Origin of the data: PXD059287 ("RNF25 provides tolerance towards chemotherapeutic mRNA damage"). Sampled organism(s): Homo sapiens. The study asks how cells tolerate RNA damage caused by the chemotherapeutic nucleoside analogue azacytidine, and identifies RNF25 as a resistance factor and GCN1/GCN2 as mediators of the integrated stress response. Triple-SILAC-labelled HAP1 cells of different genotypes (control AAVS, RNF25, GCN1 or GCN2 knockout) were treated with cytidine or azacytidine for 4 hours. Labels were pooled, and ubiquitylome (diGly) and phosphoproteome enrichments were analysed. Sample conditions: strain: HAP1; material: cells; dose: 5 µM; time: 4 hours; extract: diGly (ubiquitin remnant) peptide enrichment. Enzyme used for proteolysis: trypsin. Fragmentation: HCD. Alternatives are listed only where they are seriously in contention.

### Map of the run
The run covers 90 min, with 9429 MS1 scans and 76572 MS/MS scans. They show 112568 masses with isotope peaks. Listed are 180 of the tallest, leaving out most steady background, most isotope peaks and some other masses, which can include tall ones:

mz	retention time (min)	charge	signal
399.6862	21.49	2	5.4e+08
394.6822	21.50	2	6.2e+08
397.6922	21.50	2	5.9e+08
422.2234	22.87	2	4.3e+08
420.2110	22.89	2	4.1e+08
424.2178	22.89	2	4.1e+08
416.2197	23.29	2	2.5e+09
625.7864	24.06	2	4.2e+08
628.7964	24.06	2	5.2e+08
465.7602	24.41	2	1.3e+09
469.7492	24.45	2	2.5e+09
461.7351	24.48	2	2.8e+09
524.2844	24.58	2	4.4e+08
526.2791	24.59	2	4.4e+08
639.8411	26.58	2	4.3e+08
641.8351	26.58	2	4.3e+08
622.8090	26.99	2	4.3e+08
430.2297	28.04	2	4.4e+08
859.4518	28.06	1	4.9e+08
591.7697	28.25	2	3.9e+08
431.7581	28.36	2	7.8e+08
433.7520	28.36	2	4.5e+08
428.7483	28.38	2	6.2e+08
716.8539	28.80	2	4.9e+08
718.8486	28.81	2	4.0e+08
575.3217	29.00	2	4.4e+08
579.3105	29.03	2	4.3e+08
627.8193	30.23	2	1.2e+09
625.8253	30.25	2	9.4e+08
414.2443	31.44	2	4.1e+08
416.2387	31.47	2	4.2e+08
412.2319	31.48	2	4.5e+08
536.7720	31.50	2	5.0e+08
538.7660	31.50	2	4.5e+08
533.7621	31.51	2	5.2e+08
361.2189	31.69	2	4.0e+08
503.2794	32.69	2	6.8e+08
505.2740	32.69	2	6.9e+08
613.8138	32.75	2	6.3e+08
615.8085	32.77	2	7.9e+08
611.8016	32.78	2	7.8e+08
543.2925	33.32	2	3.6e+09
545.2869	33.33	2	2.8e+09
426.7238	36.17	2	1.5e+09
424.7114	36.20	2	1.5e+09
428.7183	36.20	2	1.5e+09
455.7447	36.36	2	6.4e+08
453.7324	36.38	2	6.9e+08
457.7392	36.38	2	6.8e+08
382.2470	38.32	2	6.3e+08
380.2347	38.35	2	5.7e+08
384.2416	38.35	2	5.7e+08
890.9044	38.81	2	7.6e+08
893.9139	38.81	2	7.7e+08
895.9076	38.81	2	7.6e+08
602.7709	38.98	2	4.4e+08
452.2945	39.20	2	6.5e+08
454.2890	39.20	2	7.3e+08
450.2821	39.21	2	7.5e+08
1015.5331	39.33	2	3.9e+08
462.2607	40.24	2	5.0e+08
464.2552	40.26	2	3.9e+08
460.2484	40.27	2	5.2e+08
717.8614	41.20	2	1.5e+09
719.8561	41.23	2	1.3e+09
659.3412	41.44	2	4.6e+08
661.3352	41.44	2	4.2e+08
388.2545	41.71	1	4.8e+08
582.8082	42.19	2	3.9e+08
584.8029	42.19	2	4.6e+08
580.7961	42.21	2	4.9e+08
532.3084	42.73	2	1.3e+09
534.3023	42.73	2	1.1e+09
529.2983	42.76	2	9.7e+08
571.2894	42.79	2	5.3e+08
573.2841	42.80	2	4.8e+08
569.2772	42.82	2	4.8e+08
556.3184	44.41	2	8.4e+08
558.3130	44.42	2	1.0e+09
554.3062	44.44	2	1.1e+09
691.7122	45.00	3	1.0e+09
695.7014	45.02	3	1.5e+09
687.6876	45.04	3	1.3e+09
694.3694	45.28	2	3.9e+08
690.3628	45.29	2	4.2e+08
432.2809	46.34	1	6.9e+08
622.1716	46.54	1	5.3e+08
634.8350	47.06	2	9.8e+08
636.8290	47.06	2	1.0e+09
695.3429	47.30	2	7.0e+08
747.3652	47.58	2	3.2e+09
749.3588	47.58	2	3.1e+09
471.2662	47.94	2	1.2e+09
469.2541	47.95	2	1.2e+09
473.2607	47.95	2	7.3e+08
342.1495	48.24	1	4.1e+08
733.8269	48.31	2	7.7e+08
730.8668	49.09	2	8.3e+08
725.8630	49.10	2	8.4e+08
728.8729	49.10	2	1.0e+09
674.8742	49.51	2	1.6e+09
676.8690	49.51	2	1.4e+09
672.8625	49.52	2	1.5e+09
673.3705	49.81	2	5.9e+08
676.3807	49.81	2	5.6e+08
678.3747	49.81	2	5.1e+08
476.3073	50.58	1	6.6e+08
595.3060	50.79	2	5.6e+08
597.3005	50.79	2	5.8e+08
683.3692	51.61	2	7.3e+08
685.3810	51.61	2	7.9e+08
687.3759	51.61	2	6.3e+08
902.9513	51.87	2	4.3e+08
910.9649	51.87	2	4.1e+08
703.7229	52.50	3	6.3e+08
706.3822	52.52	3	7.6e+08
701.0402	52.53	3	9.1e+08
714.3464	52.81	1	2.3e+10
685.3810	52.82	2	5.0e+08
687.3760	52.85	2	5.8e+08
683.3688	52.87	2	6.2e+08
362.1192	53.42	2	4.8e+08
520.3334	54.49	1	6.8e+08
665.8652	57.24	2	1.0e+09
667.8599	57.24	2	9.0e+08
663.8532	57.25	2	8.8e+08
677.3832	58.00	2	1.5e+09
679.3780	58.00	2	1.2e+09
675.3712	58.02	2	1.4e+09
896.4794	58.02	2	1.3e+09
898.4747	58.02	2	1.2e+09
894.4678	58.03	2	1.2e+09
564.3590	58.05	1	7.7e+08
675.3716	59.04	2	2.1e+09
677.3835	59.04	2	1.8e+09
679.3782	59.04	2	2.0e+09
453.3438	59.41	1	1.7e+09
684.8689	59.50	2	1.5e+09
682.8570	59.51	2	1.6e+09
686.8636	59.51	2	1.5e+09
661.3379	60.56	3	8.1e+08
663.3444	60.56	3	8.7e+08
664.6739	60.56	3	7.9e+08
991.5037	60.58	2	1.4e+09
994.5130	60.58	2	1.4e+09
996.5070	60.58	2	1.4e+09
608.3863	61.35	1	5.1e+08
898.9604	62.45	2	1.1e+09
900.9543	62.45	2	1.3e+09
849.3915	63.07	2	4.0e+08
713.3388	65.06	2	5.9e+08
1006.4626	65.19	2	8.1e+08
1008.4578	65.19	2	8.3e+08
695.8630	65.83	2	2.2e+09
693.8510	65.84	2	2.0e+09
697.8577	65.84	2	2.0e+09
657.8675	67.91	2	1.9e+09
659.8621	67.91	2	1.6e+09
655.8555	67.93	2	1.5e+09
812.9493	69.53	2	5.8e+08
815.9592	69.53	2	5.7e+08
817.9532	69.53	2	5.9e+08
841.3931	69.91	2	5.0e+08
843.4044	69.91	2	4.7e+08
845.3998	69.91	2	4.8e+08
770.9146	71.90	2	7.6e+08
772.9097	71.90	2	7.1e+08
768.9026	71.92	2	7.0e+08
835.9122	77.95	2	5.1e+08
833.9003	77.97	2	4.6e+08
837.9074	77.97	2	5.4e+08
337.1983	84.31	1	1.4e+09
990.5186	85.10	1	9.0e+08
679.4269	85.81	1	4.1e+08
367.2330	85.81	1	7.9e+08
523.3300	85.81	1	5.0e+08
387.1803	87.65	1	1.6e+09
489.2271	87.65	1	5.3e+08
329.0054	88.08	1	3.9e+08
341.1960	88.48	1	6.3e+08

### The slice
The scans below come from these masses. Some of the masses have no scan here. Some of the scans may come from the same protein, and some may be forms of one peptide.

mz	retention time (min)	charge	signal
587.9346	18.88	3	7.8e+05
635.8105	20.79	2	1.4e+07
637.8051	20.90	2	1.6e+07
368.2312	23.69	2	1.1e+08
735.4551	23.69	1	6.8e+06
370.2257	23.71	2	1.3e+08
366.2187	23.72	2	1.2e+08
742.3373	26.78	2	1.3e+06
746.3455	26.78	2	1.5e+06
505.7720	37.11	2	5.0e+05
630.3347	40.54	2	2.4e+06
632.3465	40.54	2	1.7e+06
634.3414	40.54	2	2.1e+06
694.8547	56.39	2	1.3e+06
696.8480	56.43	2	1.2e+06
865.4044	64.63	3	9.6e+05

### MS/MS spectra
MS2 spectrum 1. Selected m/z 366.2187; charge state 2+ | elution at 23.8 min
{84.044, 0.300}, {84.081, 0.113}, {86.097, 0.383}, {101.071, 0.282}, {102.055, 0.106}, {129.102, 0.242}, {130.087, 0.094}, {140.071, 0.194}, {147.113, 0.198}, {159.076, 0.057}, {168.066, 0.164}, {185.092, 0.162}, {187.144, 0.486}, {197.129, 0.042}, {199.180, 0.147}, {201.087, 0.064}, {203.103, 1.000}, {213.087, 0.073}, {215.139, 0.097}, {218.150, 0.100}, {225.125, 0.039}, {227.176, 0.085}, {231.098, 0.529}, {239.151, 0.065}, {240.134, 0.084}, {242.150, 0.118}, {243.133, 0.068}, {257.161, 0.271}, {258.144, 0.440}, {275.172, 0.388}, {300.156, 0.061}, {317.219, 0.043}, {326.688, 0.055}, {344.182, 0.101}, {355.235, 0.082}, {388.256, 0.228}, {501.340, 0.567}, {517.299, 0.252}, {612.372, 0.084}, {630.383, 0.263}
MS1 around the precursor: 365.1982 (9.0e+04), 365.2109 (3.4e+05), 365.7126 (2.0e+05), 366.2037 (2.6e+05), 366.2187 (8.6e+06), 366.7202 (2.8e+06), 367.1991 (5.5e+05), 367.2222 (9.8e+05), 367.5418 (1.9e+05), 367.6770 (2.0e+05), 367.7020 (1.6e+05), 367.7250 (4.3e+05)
Matched peaks:
147.113  y1
218.150  y2
501.340  y5
630.383  y6
231.098  b2
129.102  y1-H2O
130.087  y1-NH3
612.372  y6-H2O
213.087  b2-H2O
203.103  a2
300.156  int(EVA)
355.235  int(VALA)
84.044  imm E-H2O
84.081  imm K-NH3
86.097  imm L/I
102.055  imm E
Match: TEVALAK (leaning)
From: Microtubule-associated protein 4 (MAP4, P27816), if the peptide is right

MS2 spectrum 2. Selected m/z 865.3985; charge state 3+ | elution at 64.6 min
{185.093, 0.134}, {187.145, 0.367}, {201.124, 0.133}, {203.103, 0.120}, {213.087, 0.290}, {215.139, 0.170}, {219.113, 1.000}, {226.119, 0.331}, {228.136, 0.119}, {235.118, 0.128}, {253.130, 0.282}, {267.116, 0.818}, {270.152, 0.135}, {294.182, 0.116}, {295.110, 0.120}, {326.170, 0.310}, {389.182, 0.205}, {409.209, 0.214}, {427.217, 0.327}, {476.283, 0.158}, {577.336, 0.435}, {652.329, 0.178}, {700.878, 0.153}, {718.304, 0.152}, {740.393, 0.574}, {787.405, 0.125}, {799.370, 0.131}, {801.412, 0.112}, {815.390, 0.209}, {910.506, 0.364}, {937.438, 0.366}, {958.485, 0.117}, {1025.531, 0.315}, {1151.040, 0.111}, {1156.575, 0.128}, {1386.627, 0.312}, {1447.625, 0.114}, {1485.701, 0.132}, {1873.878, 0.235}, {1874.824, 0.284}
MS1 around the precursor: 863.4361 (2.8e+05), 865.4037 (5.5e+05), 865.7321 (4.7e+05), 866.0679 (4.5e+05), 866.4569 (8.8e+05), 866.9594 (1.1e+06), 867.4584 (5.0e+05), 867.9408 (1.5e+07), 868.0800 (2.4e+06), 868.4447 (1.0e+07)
Matched peaks:
476.283  y3
577.336  y4
740.393  y5
910.506  y7
1025.531  y8
1156.575  y9
1386.627  y11
1485.701  y12
1873.878  y15
937.438  y15++
295.110  b2
267.116  a2
389.182  int(PQY)
652.329  int(PDLTPQ)
718.304  int(PQYVDD)
Match: YMPDLTPQYVDDMDGLYTK[GG]SK (fairly confident)
From: Polynucleotide 5'-hydroxyl-kinase NOL9 (NOL9, Q5SY16)

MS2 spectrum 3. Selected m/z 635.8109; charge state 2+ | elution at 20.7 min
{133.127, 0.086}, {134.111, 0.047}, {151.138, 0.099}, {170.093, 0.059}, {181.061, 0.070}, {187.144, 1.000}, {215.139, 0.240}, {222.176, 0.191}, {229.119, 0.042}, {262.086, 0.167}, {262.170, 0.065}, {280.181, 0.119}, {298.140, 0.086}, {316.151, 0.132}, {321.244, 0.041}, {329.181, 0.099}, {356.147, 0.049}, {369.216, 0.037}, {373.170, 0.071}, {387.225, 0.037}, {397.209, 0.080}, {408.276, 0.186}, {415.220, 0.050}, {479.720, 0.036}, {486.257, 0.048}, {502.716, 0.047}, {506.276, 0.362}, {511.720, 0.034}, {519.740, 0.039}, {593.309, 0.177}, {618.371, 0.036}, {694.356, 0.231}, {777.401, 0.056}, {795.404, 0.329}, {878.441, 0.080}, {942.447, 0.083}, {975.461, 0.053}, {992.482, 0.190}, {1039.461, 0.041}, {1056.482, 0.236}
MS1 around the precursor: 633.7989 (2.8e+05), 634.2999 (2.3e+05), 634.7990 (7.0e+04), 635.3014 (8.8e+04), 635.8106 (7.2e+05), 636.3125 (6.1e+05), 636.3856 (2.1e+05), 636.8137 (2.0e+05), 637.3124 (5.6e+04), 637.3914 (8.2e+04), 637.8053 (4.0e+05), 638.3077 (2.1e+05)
Matched peaks:
151.138  y1
280.181  y2
506.276  y4
593.309  y5
694.356  y6
795.404  y7
942.447  y8
1056.482  y9
215.139  b2
329.181  b3
133.127  y1-H2O
134.111  y1-NH3
262.170  y2-H2O
777.401  y7-H2O
878.441  y8-CH4SO
992.482  y9-CH4SO
1039.461  y9-NH3
519.740  y9-H2O++
187.144  a2
262.086  int(NM[Oxidation])
356.147  int(PEE)
Match: TLNM[Oxidation]TTSPEEK[Label:2H(4)] (confident)
From: GMP synthase [glutamine-hydrolyzing] (GMPS, P49915)

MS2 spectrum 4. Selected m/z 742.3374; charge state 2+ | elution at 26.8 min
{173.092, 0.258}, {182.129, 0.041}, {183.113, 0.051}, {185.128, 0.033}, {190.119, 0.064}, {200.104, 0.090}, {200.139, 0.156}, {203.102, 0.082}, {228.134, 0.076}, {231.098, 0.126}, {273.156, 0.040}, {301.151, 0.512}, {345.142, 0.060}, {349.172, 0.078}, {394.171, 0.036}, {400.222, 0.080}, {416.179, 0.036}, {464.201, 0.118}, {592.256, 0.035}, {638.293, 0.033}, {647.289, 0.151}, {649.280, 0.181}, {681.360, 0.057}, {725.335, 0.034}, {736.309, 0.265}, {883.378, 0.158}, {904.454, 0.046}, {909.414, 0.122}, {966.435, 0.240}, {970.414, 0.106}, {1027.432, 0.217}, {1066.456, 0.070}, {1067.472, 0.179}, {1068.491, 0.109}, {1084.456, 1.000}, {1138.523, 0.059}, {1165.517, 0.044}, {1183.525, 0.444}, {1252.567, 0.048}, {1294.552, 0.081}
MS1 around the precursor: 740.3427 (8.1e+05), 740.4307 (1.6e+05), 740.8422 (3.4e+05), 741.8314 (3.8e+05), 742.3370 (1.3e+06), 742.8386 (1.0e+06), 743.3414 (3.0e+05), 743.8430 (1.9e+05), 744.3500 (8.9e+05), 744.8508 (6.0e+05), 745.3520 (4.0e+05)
Matched peaks:
349.172  y3
464.201  y4
592.256  y5
649.280  y6
736.309  y7
883.378  y8
970.414  y9
1027.432  y10
1084.456  y11
1183.525  y12
173.092  b2
301.151  b3
400.222  b4
1066.456  y11-H2O
1165.517  y12-H2O
1294.552  y13-NH3
647.289  y13-H2O++
273.156  a3
200.104  int(AQ)
200.139  int(QV-CO)
228.134  int(QV)
Match: TAQVGGSFSGQDSDK (confident)
From: Inositol 1,4,5-trisphosphate-gated calcium channel ITPR2 (ITPR2, Q14571)

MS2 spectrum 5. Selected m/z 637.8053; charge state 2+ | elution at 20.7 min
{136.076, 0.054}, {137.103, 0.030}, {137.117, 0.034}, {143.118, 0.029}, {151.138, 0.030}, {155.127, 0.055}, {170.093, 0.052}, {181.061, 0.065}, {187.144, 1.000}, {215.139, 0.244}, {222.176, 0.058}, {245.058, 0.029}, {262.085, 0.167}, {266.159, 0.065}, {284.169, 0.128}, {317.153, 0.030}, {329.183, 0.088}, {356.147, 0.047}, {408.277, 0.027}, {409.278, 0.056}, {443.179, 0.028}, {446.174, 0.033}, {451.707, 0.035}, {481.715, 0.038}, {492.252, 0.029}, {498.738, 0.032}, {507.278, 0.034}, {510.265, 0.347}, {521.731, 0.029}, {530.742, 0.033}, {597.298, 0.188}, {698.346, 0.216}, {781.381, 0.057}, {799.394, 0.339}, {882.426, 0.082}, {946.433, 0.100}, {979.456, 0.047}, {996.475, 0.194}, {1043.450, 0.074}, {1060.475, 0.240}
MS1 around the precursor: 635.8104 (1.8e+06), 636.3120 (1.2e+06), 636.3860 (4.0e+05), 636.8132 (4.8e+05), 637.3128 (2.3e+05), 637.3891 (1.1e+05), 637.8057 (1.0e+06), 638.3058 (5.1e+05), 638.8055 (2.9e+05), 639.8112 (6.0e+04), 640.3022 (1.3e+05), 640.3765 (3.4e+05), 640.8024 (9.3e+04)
Compared with scan 3, the neutral mass is about 3.99 Da heavier. The peaks in common include scan 3's b2 and b3. Moved by the same mass: that scan's y1 to 155.127, y2 to 284.169, y4 to 510.265, y5 to 597.298, y6 to 698.346.
Matched peaks:
155.127  y1
284.169  y2
510.265  y4
597.298  y5
698.346  y6
799.394  y7
946.433  y8
1060.475  y9
530.742  y9++
215.139  b2
329.183  b3
137.117  y1-H2O
266.159  y2-H2O
492.252  y4-H2O
781.381  y7-H2O
882.426  y8-CH4SO
996.475  y9-CH4SO
1043.450  y9-NH3
498.738  y9-CH4SO++
521.731  y9-H2O++
187.144  a2
262.085  int(NM[Oxidation])
356.147  int(PEE)
443.179  int(SPEE)
Match: TLNM[Oxidation]TTSPEEK[Label:13C(6)15N(2)] (confident)
From: GMP synthase [glutamine-hydrolyzing] (GMPS, P49915)

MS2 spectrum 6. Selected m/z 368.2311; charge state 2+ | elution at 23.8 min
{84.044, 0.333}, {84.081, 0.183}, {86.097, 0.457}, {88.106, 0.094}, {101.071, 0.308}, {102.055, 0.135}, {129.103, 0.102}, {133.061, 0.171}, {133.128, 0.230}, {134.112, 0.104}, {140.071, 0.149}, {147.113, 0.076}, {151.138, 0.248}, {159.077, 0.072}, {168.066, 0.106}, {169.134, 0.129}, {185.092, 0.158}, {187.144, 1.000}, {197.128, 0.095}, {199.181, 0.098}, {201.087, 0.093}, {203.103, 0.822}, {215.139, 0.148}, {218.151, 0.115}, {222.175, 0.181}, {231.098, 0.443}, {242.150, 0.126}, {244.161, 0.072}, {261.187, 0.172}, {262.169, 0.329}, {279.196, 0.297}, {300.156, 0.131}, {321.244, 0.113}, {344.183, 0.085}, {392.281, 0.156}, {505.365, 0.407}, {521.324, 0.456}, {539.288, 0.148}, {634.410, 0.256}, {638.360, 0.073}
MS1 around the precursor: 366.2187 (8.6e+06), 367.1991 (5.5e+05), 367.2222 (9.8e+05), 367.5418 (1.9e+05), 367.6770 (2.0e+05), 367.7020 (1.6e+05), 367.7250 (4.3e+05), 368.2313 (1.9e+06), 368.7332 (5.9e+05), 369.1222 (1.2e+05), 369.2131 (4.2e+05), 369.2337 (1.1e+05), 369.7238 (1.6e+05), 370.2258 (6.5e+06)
Matched peaks:
151.138  y1
222.175  y2
321.244  y3
521.324  y5
634.410  y6
215.139  b2
133.128  y1-H2O
134.112  y1-NH3
197.128  b2-H2O
187.144  a2
300.156  int(AEV)
84.044  imm E-H2O
86.097  imm L/I
102.055  imm E
Match: TLAEVAK[Label:2H(4)] (confident)
From: Inositol 1,4,5-trisphosphate-gated calcium channel ITPR2 (ITPR2, Q14571)

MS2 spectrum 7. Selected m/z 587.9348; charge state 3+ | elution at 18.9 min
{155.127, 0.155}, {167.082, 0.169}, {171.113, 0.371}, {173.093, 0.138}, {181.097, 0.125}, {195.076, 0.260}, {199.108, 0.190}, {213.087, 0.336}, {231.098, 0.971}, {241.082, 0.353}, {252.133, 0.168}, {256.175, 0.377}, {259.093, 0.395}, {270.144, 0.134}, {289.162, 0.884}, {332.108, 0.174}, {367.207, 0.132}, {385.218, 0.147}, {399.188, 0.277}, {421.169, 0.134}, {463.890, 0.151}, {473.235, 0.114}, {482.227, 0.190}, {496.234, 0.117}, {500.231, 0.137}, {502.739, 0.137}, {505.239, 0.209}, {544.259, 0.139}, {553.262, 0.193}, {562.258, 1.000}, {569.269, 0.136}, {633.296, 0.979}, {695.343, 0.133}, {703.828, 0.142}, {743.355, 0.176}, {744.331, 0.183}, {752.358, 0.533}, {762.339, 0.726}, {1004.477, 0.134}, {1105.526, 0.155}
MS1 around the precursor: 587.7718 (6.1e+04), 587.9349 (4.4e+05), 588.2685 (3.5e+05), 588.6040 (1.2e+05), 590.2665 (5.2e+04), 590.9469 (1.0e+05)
Matched peaks:
289.162  y2
505.239  y4
562.258  y5
633.296  y6
762.339  y7
1004.477  y8
502.739  y8++
1105.526  y9
553.262  y9++
703.828  y12++
752.358  y13++
259.093  b2
744.331  y7-H2O
544.259  y9-H2O++
743.355  y13-H2O++
241.082  b2-H2O
231.098  a2
171.113  int(PT-CO)
173.093  int(TA)
181.097  int(PT-H2O)
199.108  int(PT)
252.133  int(PTA-H2O)
270.144  int(PTA)
399.188  int(EPTA)
473.235  int(ETK[GG])
Match: EEPTAETK[GG]EAGTDNR (confident)
From: tRNA (adenine(58)-N(1))-methyltransferase non-catalytic subunit TRM6 (TRMT6, Q9UJA5)

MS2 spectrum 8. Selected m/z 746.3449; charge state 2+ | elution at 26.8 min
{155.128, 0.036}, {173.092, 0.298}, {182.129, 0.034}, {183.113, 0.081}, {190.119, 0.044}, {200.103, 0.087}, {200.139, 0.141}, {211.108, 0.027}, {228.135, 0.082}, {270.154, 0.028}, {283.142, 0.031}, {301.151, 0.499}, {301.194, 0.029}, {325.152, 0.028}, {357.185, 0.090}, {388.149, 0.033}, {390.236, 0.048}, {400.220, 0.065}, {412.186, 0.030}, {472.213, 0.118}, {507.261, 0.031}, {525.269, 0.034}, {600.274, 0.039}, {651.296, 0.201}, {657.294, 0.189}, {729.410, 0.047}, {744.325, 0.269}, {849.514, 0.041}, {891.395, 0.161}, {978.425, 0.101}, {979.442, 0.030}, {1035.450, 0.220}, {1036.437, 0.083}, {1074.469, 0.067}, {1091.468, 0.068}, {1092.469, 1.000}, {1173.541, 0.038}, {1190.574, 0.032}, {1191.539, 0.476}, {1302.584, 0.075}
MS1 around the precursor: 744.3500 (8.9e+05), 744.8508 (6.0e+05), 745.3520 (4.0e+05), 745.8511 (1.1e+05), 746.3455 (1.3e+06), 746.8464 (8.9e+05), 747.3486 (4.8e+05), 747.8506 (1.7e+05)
Compared with scan 4, this peptide measures about 8.02 Da heavier. The peaks in common include scan 4's b2, b3 and b4. Moved by the same mass: scan 4's y3 to 357.185, y4 to 472.213, y5 to 600.274, y6 to 657.294, y7 to 744.325.
Matched peaks:
155.128  y1
270.154  y2
357.185  y3
472.213  y4
600.274  y5
657.294  y6
744.325  y7
891.395  y8
978.425  y9
1035.450  y10
1092.469  y11
1191.539  y12
173.092  b2
301.151  b3
400.220  b4
1074.469  y11-H2O
651.296  y13-H2O++
283.142  b3-H2O
200.103  int(AQ)
200.139  int(QV-CO)
228.135  int(QV)
388.149  int(SGQD)
Match: TAQVGGSFSGQDSDK[Label:13C(6)15N(2)] (confident)
From: Inositol 1,4,5-trisphosphate-gated calcium channel ITPR2 (ITPR2, Q14571)

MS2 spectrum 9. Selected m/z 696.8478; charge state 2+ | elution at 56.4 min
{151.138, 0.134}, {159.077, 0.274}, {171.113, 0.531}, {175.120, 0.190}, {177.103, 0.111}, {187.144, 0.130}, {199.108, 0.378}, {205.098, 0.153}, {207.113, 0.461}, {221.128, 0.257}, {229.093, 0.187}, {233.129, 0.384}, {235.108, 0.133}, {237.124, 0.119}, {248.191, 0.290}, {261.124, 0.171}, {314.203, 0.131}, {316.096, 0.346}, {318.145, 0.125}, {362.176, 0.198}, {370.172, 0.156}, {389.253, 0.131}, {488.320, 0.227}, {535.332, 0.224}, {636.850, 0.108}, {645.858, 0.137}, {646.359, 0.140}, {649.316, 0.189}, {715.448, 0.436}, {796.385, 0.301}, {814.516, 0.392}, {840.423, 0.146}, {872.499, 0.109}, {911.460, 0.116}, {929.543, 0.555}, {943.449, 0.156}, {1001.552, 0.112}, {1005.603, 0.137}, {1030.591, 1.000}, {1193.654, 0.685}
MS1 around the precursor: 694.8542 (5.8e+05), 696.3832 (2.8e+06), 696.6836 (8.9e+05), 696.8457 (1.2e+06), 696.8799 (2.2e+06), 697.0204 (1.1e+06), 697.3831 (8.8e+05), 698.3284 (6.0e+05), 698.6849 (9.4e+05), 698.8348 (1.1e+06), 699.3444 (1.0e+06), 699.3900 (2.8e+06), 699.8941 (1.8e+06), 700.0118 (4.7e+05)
Matched peaks:
872.499  y7
1001.552  y8
229.093  b2
Match: NNYENYIDIVK[Label:13C(6)15N(2)] (tentative); else PYNDGMNITVLR (doubtful)
The evidence is split between these peptides.
From: Polynucleotide 5'-hydroxyl-kinase NOL9 (NOL9, Q5SY16), if the peptide is right

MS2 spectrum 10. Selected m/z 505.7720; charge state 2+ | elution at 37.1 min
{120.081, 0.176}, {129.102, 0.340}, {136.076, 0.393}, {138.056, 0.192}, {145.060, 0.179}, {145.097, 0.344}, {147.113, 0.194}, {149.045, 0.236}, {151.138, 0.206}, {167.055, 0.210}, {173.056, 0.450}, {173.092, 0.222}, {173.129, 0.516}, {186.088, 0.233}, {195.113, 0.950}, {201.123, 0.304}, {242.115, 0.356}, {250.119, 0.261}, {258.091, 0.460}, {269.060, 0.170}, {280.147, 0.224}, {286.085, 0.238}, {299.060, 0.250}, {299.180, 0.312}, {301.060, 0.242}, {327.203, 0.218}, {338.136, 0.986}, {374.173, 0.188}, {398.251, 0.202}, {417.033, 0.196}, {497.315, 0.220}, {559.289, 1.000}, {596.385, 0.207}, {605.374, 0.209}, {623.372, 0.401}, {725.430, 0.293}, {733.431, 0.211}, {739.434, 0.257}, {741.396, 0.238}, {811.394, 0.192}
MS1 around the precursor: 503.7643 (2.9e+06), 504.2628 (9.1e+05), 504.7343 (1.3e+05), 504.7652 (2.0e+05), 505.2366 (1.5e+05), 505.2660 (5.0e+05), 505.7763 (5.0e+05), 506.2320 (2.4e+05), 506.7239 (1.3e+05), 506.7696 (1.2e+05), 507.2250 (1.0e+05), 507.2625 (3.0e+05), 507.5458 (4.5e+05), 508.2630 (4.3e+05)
Matched peaks:
605.374  y5
733.431  y6
250.119  a2
136.076  imm Y
Match: NYQVLPDR[Label:13C(6)] (tentative)
From: tRNA (adenine(58)-N(1))-methyltransferase non-catalytic subunit TRM6 (TRMT6, Q9UJA5), if the peptide is right

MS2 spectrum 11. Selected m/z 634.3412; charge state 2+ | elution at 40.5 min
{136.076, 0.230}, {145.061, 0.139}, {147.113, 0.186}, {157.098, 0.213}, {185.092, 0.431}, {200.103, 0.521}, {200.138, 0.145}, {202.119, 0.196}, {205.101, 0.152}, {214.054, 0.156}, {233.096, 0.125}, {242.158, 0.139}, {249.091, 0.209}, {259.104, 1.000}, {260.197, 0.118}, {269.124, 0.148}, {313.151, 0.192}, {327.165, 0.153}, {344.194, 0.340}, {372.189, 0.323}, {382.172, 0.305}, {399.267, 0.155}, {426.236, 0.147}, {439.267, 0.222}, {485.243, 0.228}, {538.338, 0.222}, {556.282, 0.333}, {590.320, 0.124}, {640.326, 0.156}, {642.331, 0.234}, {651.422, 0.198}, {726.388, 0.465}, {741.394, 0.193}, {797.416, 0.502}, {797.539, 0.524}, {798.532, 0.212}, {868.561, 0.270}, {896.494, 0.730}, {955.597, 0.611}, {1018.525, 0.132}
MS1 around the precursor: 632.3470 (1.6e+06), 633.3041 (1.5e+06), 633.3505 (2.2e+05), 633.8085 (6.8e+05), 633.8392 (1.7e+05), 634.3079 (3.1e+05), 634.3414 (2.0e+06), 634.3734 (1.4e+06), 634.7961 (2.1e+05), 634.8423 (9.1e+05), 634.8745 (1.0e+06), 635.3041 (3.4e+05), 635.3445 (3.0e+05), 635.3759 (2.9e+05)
Matched peaks:
242.158  y2
485.243  y4
556.282  y5
726.388  y7
896.494  y9
145.061  b2
259.104  b3
372.189  b4
344.194  a4
Match: SGNIVAGIANESK[Label:13C(6)15N(2)] (confident)
From: GMP synthase [glutamine-hydrolyzing] (GMPS, P49915)

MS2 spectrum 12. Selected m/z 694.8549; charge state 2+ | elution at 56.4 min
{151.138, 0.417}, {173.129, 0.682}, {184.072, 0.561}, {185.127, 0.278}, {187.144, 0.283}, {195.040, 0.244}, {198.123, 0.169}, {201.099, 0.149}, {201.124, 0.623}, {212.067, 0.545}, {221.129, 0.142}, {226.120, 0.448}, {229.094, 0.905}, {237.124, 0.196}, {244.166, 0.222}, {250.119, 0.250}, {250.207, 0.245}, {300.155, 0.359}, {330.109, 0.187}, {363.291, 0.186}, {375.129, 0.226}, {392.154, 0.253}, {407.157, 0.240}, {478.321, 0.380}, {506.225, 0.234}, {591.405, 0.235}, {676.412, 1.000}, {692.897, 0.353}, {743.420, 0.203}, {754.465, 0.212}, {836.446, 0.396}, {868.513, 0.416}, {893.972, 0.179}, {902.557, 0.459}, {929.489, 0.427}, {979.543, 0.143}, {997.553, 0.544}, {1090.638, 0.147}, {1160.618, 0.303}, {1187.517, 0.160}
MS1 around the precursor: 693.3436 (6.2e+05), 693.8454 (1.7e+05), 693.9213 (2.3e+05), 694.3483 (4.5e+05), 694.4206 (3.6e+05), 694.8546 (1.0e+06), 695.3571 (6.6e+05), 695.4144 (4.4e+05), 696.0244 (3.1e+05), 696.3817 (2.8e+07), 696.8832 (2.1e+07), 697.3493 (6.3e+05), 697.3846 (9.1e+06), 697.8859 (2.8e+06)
Matched peaks:
151.138  y1
250.207  y2
363.291  y3
478.321  y4
591.405  y5
754.465  y6
868.513  y7
997.553  y8
1160.618  y9
229.094  b2
392.154  b3
979.543  y8-H2O
212.067  b2-NH3
375.129  b3-NH3
201.099  a2
407.157  int(NYE)
506.225  int(NYID)
Match: NNYENYIDIVK[Label:2H(4)] (confident)
From: Polynucleotide 5'-hydroxyl-kinase NOL9 (NOL9, Q5SY16)

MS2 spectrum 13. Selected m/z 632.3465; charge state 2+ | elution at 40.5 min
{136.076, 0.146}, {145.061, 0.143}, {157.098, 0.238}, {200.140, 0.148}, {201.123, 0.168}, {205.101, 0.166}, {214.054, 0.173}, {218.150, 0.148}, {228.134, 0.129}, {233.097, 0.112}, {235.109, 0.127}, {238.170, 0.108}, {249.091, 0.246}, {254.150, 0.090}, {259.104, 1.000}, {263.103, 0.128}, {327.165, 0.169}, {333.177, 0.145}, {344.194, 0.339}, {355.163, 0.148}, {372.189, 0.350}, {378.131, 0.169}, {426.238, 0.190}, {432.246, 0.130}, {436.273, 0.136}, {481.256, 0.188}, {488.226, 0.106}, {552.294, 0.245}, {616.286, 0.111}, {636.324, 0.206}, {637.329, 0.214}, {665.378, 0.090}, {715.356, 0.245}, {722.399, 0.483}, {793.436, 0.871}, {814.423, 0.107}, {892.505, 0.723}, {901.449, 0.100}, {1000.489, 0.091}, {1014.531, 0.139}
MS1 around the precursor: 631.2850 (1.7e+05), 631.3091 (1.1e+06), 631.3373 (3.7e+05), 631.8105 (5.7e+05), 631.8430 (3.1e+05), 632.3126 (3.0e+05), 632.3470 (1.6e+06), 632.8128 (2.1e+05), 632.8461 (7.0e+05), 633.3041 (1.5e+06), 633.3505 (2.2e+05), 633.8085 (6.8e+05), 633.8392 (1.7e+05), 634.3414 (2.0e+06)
Against scan 11, the neutral mass is about 3.99 Da lighter. The peaks in common include that scan's b2, b3 and b4. Moved by the same mass: that scan's y2 to 238.170, y4 to 481.256, y5 to 552.294, y7 to 722.399, y9 to 892.505.
Matched peaks:
238.170  y2
481.256  y4
552.294  y5
665.378  y6
722.399  y7
793.436  y8
892.505  y9
145.061  b2
259.104  b3
372.189  b4
355.163  b4-NH3
344.194  a4
200.140  int(NI-CO)
228.134  int(NI)
Match: SGNIVAGIANESK[Label:2H(4)] (confident)
From: GMP synthase [glutamine-hydrolyzing] (GMPS, P49915)

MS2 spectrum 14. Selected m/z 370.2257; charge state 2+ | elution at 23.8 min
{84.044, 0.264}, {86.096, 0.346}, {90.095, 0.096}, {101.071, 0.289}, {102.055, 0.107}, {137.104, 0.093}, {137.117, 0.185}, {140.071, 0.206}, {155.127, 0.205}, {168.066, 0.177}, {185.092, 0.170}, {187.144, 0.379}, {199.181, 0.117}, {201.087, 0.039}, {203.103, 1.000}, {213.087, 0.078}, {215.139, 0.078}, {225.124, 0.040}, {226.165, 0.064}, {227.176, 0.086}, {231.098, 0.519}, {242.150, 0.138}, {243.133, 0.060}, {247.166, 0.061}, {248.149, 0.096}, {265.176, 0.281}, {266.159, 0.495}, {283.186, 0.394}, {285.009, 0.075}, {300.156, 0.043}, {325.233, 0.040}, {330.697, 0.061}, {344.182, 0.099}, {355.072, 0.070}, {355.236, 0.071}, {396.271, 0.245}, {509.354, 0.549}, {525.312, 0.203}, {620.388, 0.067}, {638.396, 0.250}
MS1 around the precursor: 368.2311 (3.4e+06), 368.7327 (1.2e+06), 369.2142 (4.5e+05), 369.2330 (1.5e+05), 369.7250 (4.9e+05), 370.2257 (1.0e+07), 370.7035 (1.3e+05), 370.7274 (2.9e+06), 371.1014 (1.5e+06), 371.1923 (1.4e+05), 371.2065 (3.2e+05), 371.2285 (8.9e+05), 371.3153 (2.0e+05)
Compared with scan 6, this peptide measures about 3.99 Da heavier. Shared peaks include scan 6's b2. Shifted by that mass: scan 6's y1 to 155.127, y2 to 226.165, y3 to 325.233, y5 to 525.312, y6 to 638.396.
Matched peaks:
155.127  y1
226.165  y2
325.233  y3
525.312  y5
638.396  y6
215.139  b2
137.117  y1-H2O
620.388  y6-H2O
187.144  a2
300.156  int(AEV)
84.044  imm E-H2O
86.096  imm L/I
102.055  imm E
Match: TLAEVAK[Label:13C(6)15N(2)] (leaning)
From: Inositol 1,4,5-trisphosphate-gated calcium channel ITPR2 (ITPR2, Q14571), if the peptide is right

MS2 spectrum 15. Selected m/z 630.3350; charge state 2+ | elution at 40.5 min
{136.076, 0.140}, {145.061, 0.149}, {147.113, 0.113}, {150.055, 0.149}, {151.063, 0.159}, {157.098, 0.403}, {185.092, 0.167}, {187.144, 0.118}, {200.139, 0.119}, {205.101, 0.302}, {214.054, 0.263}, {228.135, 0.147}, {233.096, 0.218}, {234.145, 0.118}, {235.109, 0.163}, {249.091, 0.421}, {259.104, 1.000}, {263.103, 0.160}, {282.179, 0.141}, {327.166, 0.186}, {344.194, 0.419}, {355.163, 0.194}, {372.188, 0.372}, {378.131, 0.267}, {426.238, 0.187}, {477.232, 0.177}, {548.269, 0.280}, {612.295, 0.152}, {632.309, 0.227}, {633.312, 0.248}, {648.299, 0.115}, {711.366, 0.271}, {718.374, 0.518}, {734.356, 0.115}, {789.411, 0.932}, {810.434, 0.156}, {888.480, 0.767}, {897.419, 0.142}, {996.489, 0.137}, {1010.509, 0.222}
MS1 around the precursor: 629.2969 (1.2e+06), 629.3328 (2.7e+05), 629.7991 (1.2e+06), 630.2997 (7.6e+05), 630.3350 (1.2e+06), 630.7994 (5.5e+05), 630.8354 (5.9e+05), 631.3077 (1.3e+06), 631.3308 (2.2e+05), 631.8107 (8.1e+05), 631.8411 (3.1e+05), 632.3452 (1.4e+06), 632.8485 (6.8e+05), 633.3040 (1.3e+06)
Against scan 13, this peptide measures about 4.02 Da lighter. The peaks in common include scan 13's b2, b3 and b4. Moved by the same mass: that scan's y2 to 234.145, y4 to 477.232, y5 to 548.269, y7 to 718.374, y8 to 789.411.
Matched peaks:
147.113  y1
234.145  y2
477.232  y4
548.269  y5
718.374  y7
789.411  y8
888.480  y9
145.061  b2
259.104  b3
372.188  b4
355.163  b4-NH3
344.194  a4
200.139  int(NI-CO)
228.135  int(NI)
Match: SGNIVAGIANESK (confident)
From: GMP synthase [glutamine-hydrolyzing] (GMPS, P49915)

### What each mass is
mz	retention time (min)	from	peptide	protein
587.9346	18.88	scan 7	EEPTAETK[GG]EAGTDNR	TRMT6
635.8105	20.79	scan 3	TLNM[Oxidation]TTSPEEK[Label:2H(4)]	GMPS
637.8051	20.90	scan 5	TLNM[Oxidation]TTSPEEK[Label:13C(6)15N(2)]	GMPS
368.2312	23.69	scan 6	TLAEVAK[Label:2H(4)]	ITPR2
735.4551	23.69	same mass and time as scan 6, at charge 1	TLAEVAK[Label:2H(4)]	ITPR2
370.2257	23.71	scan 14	TLAEVAK[Label:13C(6)15N(2)] (uncertain)	ITPR2, if the peptide is right
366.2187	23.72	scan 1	TEVALAK (uncertain)	MAP4, if the peptide is right
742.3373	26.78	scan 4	TAQVGGSFSGQDSDK	ITPR2
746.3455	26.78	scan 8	TAQVGGSFSGQDSDK[Label:13C(6)15N(2)]	ITPR2
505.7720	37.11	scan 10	NYQVLPDR[Label:13C(6)] (only a guess)	TRMT6, if the peptide is right
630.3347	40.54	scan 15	SGNIVAGIANESK	GMPS
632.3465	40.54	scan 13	SGNIVAGIANESK[Label:2H(4)]	GMPS
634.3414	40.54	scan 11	SGNIVAGIANESK[Label:13C(6)15N(2)]	GMPS
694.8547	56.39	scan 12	NNYENYIDIVK[Label:2H(4)]	NOL9
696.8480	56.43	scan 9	NNYENYIDIVK[Label:13C(6)15N(2)] (only a guess)	NOL9, if the peptide is right
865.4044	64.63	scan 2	YMPDLTPQYVDDMDGLYTK[GG]SK	NOL9

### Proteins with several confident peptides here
- Scans 2 and 12: 2 peptides of Polynucleotide 5'-hydroxyl-kinase NOL9 (NOL9, Q5SY16). These scans cover residues 381-391 and 441-461 of its 702 residues. Scan 9 may belong here too.
- Scans 3, 5, 11, 13 and 15: 2 peptides of GMP synthase [glutamine-hydrolyzing] (GMPS, P49915). These scans cover residues 170-182 and 326-336 of its 693 residues.
- Scans 4, 6 and 8: 2 peptides of Inositol 1,4,5-trisphosphate-gated calcium channel ITPR2 (ITPR2, Q14571). These scans cover residues 1539-1545 and 1723-1737 of its 2701 residues. Scan 14 may belong here too.